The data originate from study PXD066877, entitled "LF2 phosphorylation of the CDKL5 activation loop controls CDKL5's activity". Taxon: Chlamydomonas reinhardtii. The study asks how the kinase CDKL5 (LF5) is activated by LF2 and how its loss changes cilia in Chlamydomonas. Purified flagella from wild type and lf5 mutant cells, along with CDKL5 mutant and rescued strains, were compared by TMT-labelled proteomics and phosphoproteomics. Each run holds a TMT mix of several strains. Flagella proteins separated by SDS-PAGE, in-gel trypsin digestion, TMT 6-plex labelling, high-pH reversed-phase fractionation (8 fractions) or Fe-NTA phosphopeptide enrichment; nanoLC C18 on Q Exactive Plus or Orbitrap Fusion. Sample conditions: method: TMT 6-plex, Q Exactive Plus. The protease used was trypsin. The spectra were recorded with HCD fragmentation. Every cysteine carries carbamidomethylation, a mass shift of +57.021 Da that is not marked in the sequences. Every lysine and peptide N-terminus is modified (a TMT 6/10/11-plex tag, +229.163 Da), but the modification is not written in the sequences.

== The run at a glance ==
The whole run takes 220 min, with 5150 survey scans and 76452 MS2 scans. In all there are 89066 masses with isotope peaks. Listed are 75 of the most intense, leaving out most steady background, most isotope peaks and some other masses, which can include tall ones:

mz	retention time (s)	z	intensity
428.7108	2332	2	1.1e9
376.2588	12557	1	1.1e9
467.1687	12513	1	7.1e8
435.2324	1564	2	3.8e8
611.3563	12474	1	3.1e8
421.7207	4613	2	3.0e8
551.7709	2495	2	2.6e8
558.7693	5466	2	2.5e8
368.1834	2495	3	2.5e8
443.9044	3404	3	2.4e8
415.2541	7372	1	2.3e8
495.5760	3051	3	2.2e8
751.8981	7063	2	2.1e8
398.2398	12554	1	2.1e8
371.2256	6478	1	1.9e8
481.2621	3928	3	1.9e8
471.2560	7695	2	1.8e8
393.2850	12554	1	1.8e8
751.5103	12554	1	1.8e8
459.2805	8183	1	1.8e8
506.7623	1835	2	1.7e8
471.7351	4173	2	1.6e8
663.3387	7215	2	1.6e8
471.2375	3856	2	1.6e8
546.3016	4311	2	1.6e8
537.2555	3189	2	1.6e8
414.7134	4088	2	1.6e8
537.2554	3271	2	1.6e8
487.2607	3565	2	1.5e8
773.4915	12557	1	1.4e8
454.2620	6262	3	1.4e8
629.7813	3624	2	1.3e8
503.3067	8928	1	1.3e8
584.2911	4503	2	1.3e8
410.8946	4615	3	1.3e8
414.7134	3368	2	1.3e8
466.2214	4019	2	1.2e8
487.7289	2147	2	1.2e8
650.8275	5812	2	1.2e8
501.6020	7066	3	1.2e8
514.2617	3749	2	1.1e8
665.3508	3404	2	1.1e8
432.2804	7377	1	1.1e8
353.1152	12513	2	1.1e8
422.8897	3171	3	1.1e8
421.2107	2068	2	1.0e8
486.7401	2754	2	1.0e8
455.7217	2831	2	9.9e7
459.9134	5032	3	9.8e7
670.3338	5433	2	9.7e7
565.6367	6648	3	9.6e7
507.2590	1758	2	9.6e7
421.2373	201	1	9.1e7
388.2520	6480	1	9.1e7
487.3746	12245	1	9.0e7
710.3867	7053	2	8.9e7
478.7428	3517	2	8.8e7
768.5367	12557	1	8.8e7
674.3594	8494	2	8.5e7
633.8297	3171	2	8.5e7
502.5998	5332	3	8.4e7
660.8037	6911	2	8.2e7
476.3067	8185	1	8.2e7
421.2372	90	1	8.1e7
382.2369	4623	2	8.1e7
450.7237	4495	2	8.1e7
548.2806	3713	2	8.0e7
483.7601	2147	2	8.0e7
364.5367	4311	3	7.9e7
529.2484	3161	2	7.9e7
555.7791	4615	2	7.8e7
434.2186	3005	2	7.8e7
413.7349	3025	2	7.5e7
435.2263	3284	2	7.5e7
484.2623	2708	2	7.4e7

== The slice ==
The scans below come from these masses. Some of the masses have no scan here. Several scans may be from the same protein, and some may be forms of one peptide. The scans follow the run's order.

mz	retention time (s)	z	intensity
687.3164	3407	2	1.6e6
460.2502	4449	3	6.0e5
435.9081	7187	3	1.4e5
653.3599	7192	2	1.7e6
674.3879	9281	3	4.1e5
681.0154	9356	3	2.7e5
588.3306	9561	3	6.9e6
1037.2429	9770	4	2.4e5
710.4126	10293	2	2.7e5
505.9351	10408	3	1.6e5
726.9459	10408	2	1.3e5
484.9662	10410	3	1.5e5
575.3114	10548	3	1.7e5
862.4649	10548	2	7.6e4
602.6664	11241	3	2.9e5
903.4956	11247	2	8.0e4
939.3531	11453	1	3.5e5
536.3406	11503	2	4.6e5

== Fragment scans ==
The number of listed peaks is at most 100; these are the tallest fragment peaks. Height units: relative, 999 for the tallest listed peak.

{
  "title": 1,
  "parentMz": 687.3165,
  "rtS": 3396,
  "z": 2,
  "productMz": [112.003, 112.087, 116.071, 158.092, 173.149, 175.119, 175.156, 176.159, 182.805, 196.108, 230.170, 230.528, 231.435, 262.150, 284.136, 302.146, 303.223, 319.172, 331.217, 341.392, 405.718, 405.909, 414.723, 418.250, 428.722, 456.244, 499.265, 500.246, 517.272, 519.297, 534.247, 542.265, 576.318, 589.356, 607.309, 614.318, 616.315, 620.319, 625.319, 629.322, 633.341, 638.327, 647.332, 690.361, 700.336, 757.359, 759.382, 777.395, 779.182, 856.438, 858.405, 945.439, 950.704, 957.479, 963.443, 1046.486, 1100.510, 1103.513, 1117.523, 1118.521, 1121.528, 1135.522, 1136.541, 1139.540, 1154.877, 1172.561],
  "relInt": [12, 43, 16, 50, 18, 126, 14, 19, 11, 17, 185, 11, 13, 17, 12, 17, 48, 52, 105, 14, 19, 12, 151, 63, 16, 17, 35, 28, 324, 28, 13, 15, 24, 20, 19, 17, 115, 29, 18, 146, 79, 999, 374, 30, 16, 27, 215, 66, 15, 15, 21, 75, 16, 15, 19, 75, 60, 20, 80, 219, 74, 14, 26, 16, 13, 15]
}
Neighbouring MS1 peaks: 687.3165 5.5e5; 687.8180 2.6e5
Suggested sequence: TSTGGGS[Phospho]PTGSR
Match confidence: near certain, 99%
Other candidates: none found
Source protein: Arrestin-like N-terminal domain-containing protein (CHLRE_11g467635v5, A0A2K3D7I4)
Fragment annotation:
* 175.119 = y1
* 262.150 = y2
* 319.172 = y3
* 517.272 = y5
* 331.217 = b1
* 418.250 = b2
* 519.297 = b3
* 576.318 = b4
* 633.341 = b5
* 690.361 = b6
* 158.092 = y1-NH3
* 302.146 = y3-NH3
* 499.265 = y5-H2O
* 500.246 = y5-NH3
* 700.336 = y8-H3PO4
* 757.359 = y9-H3PO4
* 858.405 = y10-H3PO4
* 945.439 = y11-H3PO4
* 759.382 = b7-H3PO4
* 856.438 = b8-H3PO4
* 957.479 = b9-H3PO4
* 303.223 = a1
* 638.327 = p-H3PO4++
* 112.087 = R-NH3 immonium
* 230.170 = whole tag

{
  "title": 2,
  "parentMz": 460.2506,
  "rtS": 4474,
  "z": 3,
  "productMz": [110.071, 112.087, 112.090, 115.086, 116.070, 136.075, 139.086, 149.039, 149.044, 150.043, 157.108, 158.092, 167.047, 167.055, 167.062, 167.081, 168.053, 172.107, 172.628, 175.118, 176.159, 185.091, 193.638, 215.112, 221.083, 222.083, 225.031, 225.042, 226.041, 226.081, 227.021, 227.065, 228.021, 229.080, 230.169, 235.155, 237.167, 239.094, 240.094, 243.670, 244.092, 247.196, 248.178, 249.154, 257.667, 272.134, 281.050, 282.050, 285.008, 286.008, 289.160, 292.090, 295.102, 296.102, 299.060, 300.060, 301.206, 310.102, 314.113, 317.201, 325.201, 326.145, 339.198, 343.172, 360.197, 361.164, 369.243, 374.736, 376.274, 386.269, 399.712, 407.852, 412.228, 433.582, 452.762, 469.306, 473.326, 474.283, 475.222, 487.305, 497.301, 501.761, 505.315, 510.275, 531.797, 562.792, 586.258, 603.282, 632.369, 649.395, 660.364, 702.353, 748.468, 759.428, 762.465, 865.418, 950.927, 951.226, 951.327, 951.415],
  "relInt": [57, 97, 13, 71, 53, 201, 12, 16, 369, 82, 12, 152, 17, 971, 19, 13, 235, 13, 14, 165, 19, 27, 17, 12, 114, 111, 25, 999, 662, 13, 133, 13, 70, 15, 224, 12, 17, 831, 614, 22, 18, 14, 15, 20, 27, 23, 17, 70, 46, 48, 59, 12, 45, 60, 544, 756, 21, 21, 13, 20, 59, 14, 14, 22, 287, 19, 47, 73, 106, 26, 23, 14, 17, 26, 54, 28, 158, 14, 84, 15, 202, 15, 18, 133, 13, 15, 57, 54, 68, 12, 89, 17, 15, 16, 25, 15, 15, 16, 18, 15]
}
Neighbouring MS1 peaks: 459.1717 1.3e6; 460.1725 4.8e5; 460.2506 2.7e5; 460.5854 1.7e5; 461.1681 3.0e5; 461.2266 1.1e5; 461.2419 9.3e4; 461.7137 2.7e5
Suggested sequence: RQYVQDAGGR
Match confidence: near certain, 99%
Other candidates: none found
Source protein: Flagellar associated protein (CHLRE_02g081050v5, A0A2K3E0J7)
Fragment annotation:
* 175.118 = y1
* 289.160 = y3
* 360.197 = y4
* 475.222 = y5
* 603.282 = y6
* 702.353 = y7
* 865.418 = y8
* 386.269 = b1
* 193.638 = b1++
* 257.667 = b2++
* 339.198 = b3++
* 452.762 = b5++
* 510.275 = b6++
* 157.108 = y1-H2O
* 158.092 = y1-NH3
* 215.112 = y2-NH3
* 272.134 = y3-NH3
* 343.172 = y4-NH3
* 586.258 = y6-NH3
* 497.301 = b2-NH3
* 249.154 = b2-NH3++
* 660.364 = b3-NH3
* 759.428 = b4-NH3
* 501.761 = b6-NH3++
* 649.395 = a3
* 112.087 = R-NH3 immonium
* 136.075 = Y immonium
* 230.169 = whole tag

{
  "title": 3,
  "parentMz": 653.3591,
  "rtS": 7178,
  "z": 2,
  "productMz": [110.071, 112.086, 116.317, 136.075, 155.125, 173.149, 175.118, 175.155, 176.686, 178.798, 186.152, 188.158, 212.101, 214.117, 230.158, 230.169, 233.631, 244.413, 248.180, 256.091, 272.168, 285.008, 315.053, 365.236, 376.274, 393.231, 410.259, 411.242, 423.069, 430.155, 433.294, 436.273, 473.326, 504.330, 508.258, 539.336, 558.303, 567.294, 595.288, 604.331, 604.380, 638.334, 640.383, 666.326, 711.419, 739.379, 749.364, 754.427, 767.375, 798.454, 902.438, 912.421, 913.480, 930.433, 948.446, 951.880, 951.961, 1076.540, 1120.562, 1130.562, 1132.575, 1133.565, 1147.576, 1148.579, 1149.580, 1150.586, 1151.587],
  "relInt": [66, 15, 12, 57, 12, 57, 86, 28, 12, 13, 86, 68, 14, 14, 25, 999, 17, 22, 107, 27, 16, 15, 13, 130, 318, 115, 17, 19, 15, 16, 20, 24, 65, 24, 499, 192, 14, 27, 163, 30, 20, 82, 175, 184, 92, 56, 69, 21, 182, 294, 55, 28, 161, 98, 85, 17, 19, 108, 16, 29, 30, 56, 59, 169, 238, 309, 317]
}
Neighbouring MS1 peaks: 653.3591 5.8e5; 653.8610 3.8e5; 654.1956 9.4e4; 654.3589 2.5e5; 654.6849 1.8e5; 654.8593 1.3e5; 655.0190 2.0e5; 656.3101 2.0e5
Suggested sequence: YDSATYK
Match confidence: near certain, 99%
Other candidates: none found
Source protein: Flagellar associated protein (CHLRE_02g081050v5, A0A2K3E0J7)
Fragment annotation:
* 376.274 = y1
* 539.336 = y2
* 640.383 = y3
* 711.419 = y4
* 798.454 = y5
* 913.480 = y6
* 393.231 = b1
* 508.258 = b2
* 595.288 = b3
* 666.326 = b4
* 767.375 = b5
* 930.433 = b6
* 749.364 = b5-H2O
* 912.421 = b6-H2O
* 365.236 = a1
* 567.294 = a3
* 638.334 = a4
* 739.379 = a5
* 902.438 = a6
* 136.075 = Y immonium
* 230.169 = whole tag

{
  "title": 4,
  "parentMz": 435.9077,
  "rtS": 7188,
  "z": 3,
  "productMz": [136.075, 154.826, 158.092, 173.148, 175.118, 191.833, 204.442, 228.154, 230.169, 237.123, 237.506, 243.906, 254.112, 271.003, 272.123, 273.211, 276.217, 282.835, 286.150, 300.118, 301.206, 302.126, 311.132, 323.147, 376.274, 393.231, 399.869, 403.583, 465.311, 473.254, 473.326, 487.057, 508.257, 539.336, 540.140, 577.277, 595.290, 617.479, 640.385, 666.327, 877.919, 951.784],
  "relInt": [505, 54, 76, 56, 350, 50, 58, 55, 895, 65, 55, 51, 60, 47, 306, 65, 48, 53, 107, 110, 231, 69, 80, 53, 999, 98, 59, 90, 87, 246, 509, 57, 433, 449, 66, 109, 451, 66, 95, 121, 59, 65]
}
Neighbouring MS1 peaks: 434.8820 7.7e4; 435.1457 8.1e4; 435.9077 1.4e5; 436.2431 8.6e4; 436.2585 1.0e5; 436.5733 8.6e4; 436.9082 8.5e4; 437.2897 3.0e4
The same neutral mass as scan 3, in a different charge state and at about the same time. The peaks in common include that scan's b1, b2, b3, b4, y1, y2 and y3.
Suggested sequence: YDSATYK
Match confidence: near certain, 99%
Other candidates: none found
Source protein: Flagellar associated protein (CHLRE_02g081050v5, A0A2K3E0J7)
Fragment annotation:
* 376.274 = y1
* 539.336 = y2
* 640.385 = y3
* 393.231 = b1
* 508.257 = b2
* 595.290 = b3
* 666.327 = b4
* 577.277 = b3-H2O
* 136.075 = Y immonium
* 230.169 = whole tag

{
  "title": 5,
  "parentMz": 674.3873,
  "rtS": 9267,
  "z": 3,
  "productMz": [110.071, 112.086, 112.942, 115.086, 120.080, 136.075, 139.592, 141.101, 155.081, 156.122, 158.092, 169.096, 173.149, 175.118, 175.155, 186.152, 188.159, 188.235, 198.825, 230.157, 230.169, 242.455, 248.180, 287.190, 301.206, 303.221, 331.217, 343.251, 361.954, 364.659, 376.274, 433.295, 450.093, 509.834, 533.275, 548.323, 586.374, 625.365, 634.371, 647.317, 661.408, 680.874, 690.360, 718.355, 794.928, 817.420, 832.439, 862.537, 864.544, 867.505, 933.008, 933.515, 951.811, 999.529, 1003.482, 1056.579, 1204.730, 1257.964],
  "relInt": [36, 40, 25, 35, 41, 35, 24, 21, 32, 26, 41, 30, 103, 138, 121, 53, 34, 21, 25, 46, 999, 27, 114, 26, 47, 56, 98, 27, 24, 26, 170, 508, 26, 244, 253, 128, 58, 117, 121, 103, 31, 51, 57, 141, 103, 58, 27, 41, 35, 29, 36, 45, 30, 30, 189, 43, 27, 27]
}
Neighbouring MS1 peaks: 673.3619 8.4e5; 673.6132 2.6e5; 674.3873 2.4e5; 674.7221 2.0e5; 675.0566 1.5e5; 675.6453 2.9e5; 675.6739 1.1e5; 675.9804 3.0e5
Suggested sequence: TSDNAVADKIDGK
Match confidence: near certain, 99%
Other candidates: none found
Source protein: Flagellar associated protein (CHLRE_02g081050v5, A0A2K3E0J7)
Fragment annotation:
* 376.274 = y1
* 433.295 = y2
* 548.323 = y3
* 661.408 = y4
* 509.834 = y5++
* 1204.730 = y7
* 331.217 = b1
* 533.275 = b3
* 647.317 = b4
* 718.355 = b5
* 817.420 = b6
* 1003.482 = b8
* 680.874 = b9++
* 794.928 = b11++
* 303.221 = a1
* 690.360 = a5
* 586.374 = internal DKI
* 230.169 = whole tag

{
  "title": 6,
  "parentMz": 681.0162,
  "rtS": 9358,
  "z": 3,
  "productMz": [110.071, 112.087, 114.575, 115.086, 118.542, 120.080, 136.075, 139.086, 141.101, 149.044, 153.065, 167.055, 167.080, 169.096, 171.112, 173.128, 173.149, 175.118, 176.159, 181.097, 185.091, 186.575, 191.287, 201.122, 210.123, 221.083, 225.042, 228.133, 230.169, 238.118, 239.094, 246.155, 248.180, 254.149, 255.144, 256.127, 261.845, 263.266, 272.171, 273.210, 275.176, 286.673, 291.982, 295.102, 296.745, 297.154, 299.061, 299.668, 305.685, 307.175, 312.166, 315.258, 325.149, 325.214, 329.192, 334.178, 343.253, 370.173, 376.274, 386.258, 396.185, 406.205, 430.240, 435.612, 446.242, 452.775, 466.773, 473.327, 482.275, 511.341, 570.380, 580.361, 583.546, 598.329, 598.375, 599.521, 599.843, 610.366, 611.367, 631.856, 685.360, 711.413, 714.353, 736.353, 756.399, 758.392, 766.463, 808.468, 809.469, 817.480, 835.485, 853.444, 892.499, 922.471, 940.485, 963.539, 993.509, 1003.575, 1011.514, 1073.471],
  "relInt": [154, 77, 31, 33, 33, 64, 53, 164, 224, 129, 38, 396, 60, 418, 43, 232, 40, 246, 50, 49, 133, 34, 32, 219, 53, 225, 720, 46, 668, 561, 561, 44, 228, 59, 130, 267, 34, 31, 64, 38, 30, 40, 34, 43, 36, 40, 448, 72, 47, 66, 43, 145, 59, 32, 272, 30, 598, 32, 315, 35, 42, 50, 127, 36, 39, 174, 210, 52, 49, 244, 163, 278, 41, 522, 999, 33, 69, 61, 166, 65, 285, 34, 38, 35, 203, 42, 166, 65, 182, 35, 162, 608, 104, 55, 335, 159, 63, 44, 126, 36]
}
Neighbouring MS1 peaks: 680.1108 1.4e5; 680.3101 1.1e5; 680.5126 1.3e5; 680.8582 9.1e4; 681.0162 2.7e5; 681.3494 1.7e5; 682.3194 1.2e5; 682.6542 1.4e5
Suggested sequence: LPASPAS[Phospho]PASPASPASAPR
Match confidence: near certain, 99%
Other candidates: none found
Source protein: Dihydroxyacetone kinase (CHLRE_13g607450v5, A0A2K3D1K8)
Fragment annotation:
* 175.118 = y1
* 272.171 = y2
* 430.240 = y4
* 598.329 = y6
* 299.668 = y6++
* 685.360 = y7
* 756.399 = y8
* 853.444 = y9
* 940.485 = y10
* 1011.514 = y11
* 343.253 = b1
* 511.341 = b3
* 598.375 = b4
* 766.463 = b6
* 255.144 = y2-NH3
* 334.178 = y7-H2O++
* 922.471 = y10-H2O
* 993.509 = y11-H2O
* 580.361 = b4-H2O
* 835.485 = b7-H3PO4
* 1003.575 = b9-H3PO4
* 315.258 = a1
* 570.380 = a4
* 238.118 = internal PAS-H2O
* 256.127 = internal PAS
* 112.087 = R-NH3 immonium
* 230.169 = whole tag

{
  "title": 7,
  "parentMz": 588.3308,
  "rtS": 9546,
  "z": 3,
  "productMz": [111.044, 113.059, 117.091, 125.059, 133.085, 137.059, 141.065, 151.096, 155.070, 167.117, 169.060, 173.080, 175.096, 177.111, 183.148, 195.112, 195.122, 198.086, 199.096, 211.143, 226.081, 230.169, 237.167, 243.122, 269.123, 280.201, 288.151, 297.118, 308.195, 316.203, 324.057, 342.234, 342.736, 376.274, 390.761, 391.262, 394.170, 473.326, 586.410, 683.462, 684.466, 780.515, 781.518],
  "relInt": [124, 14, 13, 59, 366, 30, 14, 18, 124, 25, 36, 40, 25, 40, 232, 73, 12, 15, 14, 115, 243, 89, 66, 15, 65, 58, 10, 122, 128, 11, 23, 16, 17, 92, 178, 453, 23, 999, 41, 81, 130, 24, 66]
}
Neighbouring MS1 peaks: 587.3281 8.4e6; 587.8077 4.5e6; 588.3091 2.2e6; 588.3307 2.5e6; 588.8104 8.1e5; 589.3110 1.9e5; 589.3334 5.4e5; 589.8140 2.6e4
Suggested sequence: unassigned

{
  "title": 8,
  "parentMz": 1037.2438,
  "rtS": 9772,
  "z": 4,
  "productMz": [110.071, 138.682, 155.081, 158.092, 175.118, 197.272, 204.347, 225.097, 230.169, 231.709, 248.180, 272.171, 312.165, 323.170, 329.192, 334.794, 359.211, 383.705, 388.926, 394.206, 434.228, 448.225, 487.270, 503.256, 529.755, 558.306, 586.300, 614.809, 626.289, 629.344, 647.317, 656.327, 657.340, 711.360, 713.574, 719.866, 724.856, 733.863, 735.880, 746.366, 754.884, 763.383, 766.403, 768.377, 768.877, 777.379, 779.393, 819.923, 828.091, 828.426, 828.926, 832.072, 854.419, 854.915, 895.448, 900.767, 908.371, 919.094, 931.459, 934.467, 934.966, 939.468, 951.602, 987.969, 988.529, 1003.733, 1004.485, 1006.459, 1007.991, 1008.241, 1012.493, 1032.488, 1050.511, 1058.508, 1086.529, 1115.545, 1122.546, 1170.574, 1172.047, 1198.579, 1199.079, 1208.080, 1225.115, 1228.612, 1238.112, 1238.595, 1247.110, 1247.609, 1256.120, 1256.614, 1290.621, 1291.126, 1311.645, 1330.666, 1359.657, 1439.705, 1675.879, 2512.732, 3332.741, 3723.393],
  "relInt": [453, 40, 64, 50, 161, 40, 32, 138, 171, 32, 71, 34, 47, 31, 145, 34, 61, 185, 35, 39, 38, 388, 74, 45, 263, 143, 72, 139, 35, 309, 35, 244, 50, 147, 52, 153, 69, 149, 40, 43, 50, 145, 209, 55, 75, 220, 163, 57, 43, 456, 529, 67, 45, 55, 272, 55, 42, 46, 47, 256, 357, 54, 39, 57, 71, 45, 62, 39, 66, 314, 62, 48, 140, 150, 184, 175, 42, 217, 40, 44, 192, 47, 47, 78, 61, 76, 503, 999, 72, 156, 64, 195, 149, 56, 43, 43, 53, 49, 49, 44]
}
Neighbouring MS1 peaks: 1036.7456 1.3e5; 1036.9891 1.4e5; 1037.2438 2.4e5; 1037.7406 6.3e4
Suggested sequence: no reliable match

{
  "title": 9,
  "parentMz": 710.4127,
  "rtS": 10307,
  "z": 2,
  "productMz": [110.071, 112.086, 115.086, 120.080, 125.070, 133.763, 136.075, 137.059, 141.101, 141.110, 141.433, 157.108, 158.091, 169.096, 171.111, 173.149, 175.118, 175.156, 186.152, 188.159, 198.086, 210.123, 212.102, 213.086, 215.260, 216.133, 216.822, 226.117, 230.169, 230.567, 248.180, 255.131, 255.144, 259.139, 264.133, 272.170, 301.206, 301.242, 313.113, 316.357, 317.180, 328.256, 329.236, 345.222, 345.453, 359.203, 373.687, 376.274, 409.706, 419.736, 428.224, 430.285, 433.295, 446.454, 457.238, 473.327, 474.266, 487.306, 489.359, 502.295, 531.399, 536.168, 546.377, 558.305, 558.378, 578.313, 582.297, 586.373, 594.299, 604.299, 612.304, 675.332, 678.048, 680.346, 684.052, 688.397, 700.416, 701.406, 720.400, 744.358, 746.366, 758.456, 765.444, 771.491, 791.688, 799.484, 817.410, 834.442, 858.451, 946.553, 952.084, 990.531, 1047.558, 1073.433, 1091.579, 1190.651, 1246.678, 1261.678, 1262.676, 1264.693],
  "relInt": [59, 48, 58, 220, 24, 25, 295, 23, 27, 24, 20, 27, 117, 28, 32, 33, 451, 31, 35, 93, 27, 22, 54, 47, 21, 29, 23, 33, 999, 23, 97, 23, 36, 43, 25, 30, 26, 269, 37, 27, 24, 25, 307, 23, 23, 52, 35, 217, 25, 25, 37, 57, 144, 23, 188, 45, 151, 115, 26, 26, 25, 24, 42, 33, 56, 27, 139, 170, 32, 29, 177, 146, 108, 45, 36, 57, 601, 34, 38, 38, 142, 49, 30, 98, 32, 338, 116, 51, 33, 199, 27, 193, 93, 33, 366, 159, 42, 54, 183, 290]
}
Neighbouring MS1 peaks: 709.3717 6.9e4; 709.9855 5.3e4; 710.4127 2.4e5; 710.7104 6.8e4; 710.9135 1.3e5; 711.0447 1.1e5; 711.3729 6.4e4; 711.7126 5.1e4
Suggested sequence: VTGVNVFPTTR
Match confidence: near certain, 99%
Other candidates: none found
Source protein: Flagellar associated protein (CHLRE_02g081050v5, A0A2K3E0J7)
Fragment annotation:
* 175.118 = y1
* 474.266 = y4
* 720.400 = y6
* 834.442 = y7
* 990.531 = y9
* 1091.579 = y10
* 329.236 = b1
* 430.285 = b2
* 487.306 = b3
* 586.373 = b4
* 700.416 = b5
* 799.484 = b6
* 946.553 = b7
* 157.108 = y1-H2O
* 158.091 = y1-NH3
* 259.139 = y2-NH3
* 359.203 = y3-H2O
* 457.238 = y4-NH3
* 817.410 = y7-NH3
* 301.242 = a1
* 558.378 = a4
* 771.491 = a6
* 701.406 = p-H2O++
* 112.086 = R-NH3 immonium
* 120.080 = F immonium
* 230.169 = whole tag

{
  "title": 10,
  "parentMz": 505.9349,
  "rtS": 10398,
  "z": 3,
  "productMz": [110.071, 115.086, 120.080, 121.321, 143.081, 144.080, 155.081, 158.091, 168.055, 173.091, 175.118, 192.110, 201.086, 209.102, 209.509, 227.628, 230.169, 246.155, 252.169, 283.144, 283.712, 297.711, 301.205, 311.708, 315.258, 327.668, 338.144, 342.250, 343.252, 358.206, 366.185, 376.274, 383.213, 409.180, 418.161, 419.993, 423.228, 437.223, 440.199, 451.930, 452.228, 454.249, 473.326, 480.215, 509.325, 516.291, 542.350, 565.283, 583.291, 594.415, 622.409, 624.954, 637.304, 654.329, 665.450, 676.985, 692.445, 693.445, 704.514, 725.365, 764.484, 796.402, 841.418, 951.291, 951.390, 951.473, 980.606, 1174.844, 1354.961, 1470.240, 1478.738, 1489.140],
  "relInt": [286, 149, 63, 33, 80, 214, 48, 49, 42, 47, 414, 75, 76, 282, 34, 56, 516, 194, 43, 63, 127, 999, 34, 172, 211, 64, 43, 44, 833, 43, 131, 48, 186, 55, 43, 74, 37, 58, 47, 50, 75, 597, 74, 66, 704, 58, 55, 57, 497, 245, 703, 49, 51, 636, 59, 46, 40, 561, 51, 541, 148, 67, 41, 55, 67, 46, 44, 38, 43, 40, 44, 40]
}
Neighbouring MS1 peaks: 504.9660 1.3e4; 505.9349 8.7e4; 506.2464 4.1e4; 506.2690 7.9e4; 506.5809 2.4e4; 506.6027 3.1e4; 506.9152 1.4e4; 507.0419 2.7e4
Suggested sequence: LPS[Phospho]LAAAEAHAR
Match confidence: near certain, 99%
Other candidates: none found
Source protein: Arrestin-like N-terminal domain-containing protein (CHLRE_11g467635v5, A0A2K3D7I4)
Fragment annotation:
* 175.118 = y1
* 246.155 = y2
* 383.213 = y3
* 192.110 = y3++
* 454.249 = y4
* 227.628 = y4++
* 583.291 = y5
* 654.329 = y6
* 327.668 = y6++
* 725.365 = y7
* 796.402 = y8
* 343.252 = b1
* 158.091 = y1-NH3
* 366.185 = y3-NH3
* 437.223 = y4-NH3
* 565.283 = y5-H2O
* 283.144 = y5-H2O++
* 637.304 = y6-NH3
* 509.325 = b3-H3PO4
* 622.409 = b4-H3PO4
* 693.445 = b5-H3PO4
* 764.484 = b6-H3PO4
* 315.258 = a1
* 115.086 = internal AA-CO
* 143.081 = internal AA
* 173.091 = internal AE-CO
* 201.086 = internal AE
* 209.102 = internal AH
* 338.144 = internal EAH
* 409.180 = internal AEAH
* 110.071 = H immonium
* 230.169 = whole tag

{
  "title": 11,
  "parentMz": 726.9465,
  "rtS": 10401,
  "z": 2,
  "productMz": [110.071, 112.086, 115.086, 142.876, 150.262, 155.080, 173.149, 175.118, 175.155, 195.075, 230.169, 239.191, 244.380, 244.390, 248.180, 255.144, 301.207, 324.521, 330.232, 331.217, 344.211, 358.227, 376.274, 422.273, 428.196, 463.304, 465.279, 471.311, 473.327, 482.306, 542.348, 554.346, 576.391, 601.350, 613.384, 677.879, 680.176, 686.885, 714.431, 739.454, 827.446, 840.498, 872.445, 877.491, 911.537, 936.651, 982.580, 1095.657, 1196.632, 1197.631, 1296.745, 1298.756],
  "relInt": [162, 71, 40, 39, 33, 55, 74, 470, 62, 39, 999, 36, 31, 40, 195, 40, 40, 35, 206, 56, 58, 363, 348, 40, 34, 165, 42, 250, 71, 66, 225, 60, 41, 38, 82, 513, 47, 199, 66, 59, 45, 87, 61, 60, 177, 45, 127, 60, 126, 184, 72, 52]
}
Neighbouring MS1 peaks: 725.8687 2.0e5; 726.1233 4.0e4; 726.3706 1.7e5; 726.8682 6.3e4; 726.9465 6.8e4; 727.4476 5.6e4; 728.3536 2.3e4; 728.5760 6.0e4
Suggested sequence: QLAATYLSK
Match confidence: near certain, 99%
Other candidates: none found
Source protein: Flagellar associated protein (CHLRE_02g081050v5, A0A2K3E0J7)
Fragment annotation:
* 376.274 = y1
* 463.304 = y2
* 576.391 = y3
* 739.454 = y4
* 840.498 = y5
* 911.537 = y6
* 982.580 = y7
* 1095.657 = y8
* 358.227 = b1
* 471.311 = b2
* 542.348 = b3
* 613.384 = b4
* 714.431 = b5
* 877.491 = b6
* 330.232 = a1
* 230.169 = whole tag

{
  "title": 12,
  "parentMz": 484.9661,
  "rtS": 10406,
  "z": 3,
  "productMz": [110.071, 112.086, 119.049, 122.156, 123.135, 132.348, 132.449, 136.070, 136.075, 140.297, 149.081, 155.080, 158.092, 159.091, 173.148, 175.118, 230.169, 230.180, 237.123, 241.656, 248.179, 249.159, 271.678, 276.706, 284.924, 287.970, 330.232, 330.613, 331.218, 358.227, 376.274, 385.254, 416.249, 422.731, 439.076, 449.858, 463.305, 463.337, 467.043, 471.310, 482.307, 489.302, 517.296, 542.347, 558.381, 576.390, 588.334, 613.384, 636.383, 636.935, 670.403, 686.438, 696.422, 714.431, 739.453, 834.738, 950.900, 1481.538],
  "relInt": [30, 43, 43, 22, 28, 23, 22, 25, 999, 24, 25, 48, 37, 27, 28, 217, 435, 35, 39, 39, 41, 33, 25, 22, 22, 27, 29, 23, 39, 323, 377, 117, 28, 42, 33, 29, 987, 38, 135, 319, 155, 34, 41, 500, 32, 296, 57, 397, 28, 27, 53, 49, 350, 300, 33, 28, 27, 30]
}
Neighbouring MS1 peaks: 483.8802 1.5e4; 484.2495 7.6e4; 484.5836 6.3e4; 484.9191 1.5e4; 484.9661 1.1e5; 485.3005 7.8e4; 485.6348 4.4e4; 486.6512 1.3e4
The same neutral mass as scan 11, in a different charge state and at about the same time. Recurring here: that scan's b2, b3, b4, b5, y1, y2, y3 and y4.
Suggested sequence: QLAATYLSK
Match confidence: near certain, 99%
Other candidates: none found
Source protein: Flagellar associated protein (CHLRE_02g081050v5, A0A2K3E0J7)
Fragment annotation:
* 376.274 = y1
* 463.305 = y2
* 576.390 = y3
* 739.453 = y4
* 358.227 = b1
* 471.310 = b2
* 542.347 = b3
* 613.384 = b4
* 714.431 = b5
* 558.381 = y3-H2O
* 696.422 = b5-H2O
* 330.232 = a1
* 686.438 = a5
* 136.075 = Y immonium
* 230.169 = whole tag

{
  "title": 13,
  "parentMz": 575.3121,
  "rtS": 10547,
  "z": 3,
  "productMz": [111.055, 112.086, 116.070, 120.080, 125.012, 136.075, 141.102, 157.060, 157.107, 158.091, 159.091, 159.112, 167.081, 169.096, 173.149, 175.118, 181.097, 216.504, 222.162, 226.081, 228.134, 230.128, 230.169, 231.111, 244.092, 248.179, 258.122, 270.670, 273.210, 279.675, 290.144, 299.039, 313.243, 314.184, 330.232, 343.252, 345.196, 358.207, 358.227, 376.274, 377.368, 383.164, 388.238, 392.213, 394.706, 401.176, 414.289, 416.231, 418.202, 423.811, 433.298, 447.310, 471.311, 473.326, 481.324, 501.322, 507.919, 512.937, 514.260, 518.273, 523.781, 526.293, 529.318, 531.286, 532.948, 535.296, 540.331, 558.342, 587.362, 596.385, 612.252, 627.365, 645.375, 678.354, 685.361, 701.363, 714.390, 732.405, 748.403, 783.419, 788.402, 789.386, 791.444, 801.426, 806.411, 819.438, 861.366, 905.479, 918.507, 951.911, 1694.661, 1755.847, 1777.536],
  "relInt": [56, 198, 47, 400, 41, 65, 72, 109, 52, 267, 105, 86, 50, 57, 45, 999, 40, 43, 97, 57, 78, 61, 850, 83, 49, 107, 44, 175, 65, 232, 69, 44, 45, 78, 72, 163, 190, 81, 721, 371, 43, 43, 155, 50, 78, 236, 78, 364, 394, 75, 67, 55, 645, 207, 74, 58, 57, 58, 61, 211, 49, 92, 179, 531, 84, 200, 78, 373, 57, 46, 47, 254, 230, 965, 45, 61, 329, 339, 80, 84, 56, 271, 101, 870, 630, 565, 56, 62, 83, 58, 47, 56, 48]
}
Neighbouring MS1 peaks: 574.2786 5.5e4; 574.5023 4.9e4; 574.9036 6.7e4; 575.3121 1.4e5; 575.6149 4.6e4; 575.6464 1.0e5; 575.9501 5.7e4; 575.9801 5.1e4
Suggested sequence: QISSSSVQFLQDR
Match confidence: near certain, 99%
Other candidates: none found
Source protein: Flagellar associated protein (CHLRE_02g081050v5, A0A2K3E0J7)
Fragment annotation:
* 175.118 = y1
* 290.144 = y2
* 418.202 = y3
* 531.286 = y4
* 678.354 = y5
* 806.411 = y6
* 905.479 = y7
* 358.227 = b1
* 471.311 = b2
* 558.342 = b3
* 645.375 = b4
* 732.405 = b5
* 819.438 = b6
* 918.507 = b7
* 157.107 = y1-H2O
* 158.091 = y1-NH3
* 401.176 = y3-NH3
* 514.260 = y4-NH3
* 788.402 = y6-H2O
* 789.386 = y6-NH3
* 394.706 = y6-H2O++
* 540.331 = b3-H2O
* 627.365 = b4-H2O
* 714.390 = b5-H2O
* 801.426 = b6-H2O
* 330.232 = a1
* 791.444 = a6
* 228.134 = internal VQ
* 244.092 = internal QD
* 112.086 = R-NH3 immonium
* 120.080 = F immonium
* 230.169 = whole tag

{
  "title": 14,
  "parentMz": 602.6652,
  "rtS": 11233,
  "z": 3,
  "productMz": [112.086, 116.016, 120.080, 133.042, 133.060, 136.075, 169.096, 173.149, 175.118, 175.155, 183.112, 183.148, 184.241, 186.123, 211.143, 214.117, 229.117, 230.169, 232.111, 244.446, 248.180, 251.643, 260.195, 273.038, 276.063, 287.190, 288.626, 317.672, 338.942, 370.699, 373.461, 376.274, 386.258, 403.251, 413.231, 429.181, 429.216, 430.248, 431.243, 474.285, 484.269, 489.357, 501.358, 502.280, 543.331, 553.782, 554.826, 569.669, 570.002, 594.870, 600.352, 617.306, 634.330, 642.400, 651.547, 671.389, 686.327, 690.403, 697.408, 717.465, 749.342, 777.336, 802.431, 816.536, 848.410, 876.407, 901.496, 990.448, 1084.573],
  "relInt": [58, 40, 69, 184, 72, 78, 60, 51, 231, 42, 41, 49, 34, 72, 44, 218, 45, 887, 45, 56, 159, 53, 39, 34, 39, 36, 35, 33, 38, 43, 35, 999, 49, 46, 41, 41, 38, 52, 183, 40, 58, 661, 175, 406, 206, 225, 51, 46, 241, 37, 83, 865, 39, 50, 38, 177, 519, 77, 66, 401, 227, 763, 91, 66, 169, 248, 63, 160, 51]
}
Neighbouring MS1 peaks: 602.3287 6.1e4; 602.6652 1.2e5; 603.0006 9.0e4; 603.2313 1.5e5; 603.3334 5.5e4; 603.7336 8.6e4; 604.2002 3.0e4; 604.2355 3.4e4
Suggested sequence: NSADCVNVDLLK
Match confidence: near certain, 99%
Other candidates: none found
Source protein: Flagellar associated protein (CHLRE_02g081050v5, A0A2K3E0J7)
Fragment annotation:
* 376.274 = y1
* 489.357 = y2
* 717.465 = y4
* 816.536 = y5
* 431.243 = b2
* 502.280 = b3
* 617.306 = b4
* 777.336 = b5
* 876.407 = b6
* 990.448 = b7
* 413.231 = b2-H2O
* 484.269 = b3-H2O
* 403.251 = a2
* 474.285 = a3
* 749.342 = a5
* 848.410 = a6
* 186.123 = internal VN-CO
* 214.117 = internal VN
* 229.117 = internal DL
* 276.063 = internal DC
* 133.042 = C(cam) immonium
* 230.169 = whole tag

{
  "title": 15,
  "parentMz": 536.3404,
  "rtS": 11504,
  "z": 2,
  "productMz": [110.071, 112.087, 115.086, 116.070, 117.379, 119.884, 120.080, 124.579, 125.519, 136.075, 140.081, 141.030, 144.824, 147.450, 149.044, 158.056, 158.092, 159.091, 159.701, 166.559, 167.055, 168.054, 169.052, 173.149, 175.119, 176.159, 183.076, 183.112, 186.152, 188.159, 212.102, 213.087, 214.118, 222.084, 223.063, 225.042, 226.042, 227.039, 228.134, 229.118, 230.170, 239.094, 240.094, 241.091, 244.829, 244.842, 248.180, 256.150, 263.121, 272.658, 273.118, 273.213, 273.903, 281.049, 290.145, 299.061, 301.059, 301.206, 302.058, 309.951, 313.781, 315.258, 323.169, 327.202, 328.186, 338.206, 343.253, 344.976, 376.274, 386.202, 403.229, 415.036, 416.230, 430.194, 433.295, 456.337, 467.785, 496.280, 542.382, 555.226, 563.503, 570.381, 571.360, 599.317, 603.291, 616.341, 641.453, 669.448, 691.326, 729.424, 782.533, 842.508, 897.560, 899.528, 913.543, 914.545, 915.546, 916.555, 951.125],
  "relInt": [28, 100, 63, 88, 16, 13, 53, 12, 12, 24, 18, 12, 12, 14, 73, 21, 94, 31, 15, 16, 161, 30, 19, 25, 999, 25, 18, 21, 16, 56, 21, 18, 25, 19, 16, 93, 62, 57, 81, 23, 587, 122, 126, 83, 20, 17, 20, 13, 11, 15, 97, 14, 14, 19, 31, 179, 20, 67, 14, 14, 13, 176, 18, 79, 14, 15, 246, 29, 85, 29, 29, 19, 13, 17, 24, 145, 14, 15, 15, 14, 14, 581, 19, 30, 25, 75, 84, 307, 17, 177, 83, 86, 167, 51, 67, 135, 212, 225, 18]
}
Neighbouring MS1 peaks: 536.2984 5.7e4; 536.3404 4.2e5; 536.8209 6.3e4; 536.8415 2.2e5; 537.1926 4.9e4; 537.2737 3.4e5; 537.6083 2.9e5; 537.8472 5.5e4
Suggested sequence: ILNVLDR
Match confidence: near certain, 99%
Other candidates: none found
Source protein: Flagellar associated protein (CHLRE_02g081050v5, A0A2K3E0J7)
Fragment annotation:
* 175.119 = y1
* 290.145 = y2
* 403.229 = y3
* 616.341 = y5
* 729.424 = y6
* 343.253 = b1
* 456.337 = b2
* 570.381 = b3
* 669.448 = b4
* 782.533 = b5
* 897.560 = b6
* 158.092 = y1-NH3
* 273.118 = y2-NH3
* 386.202 = y3-NH3
* 599.317 = y5-NH3
* 315.258 = a1
* 542.382 = a3
* 641.453 = a4
* 214.118 = internal NV
* 228.134 = internal LN
* 229.118 = internal LD
* 327.202 = internal LNV
* 328.186 = internal VLD
* 112.087 = R-NH3 immonium
* 230.170 = whole tag

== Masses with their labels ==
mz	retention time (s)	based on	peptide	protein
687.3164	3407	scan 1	TSTGGGS[Phospho]PTGSR	Arrestin-like N-terminal domain-containing protein (A0A2K3D7I4)
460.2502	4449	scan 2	RQYVQDAGGR	Flagellar associated protein (A0A2K3E0J7)
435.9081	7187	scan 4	YDSATYK	Flagellar associated protein (A0A2K3E0J7)
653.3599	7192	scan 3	YDSATYK	Flagellar associated protein (A0A2K3E0J7)
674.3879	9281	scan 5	TSDNAVADKIDGK	Flagellar associated protein (A0A2K3E0J7)
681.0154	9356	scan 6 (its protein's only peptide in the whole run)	LPASPAS[Phospho]PASPASPASAPR	Dihydroxyacetone kinase (A0A2K3D1K8) (rests on one peptide)
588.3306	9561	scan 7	unknown	-
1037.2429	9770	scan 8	unknown	-
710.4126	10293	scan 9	VTGVNVFPTTR	Flagellar associated protein (A0A2K3E0J7)
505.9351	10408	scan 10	LPS[Phospho]LAAAEAHAR	Arrestin-like N-terminal domain-containing protein (A0A2K3D7I4)
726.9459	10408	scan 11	QLAATYLSK	Flagellar associated protein (A0A2K3E0J7)
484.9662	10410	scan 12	QLAATYLSK	Flagellar associated protein (A0A2K3E0J7)
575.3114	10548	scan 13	QISSSSVQFLQDR	Flagellar associated protein (A0A2K3E0J7)
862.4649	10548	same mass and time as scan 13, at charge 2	QISSSSVQFLQDR	Flagellar associated protein (A0A2K3E0J7)
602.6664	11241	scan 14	NSADCVNVDLLK	Flagellar associated protein (A0A2K3E0J7)
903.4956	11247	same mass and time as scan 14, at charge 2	NSADCVNVDLLK	Flagellar associated protein (A0A2K3E0J7)
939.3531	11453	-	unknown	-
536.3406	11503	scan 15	ILNVLDR	Flagellar associated protein (A0A2K3E0J7)

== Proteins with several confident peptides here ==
- Scans 1 and 10: 2 peptides of Arrestin-like N-terminal domain-containing protein (CHLRE_11g467635v5, A0A2K3D7I4). These scans cover residues 177-188 and 196-207 of its 441 residues.
- Scans 2, 3, 4, 5, 9, 11, 12, 13, 14 and 15: 8 peptides of Flagellar associated protein (CHLRE_02g081050v5, A0A2K3E0J7). These scans cover residues 25-60, 135-141, 165-177, 237-245, 262-268 and 282-291 of its 529 residues.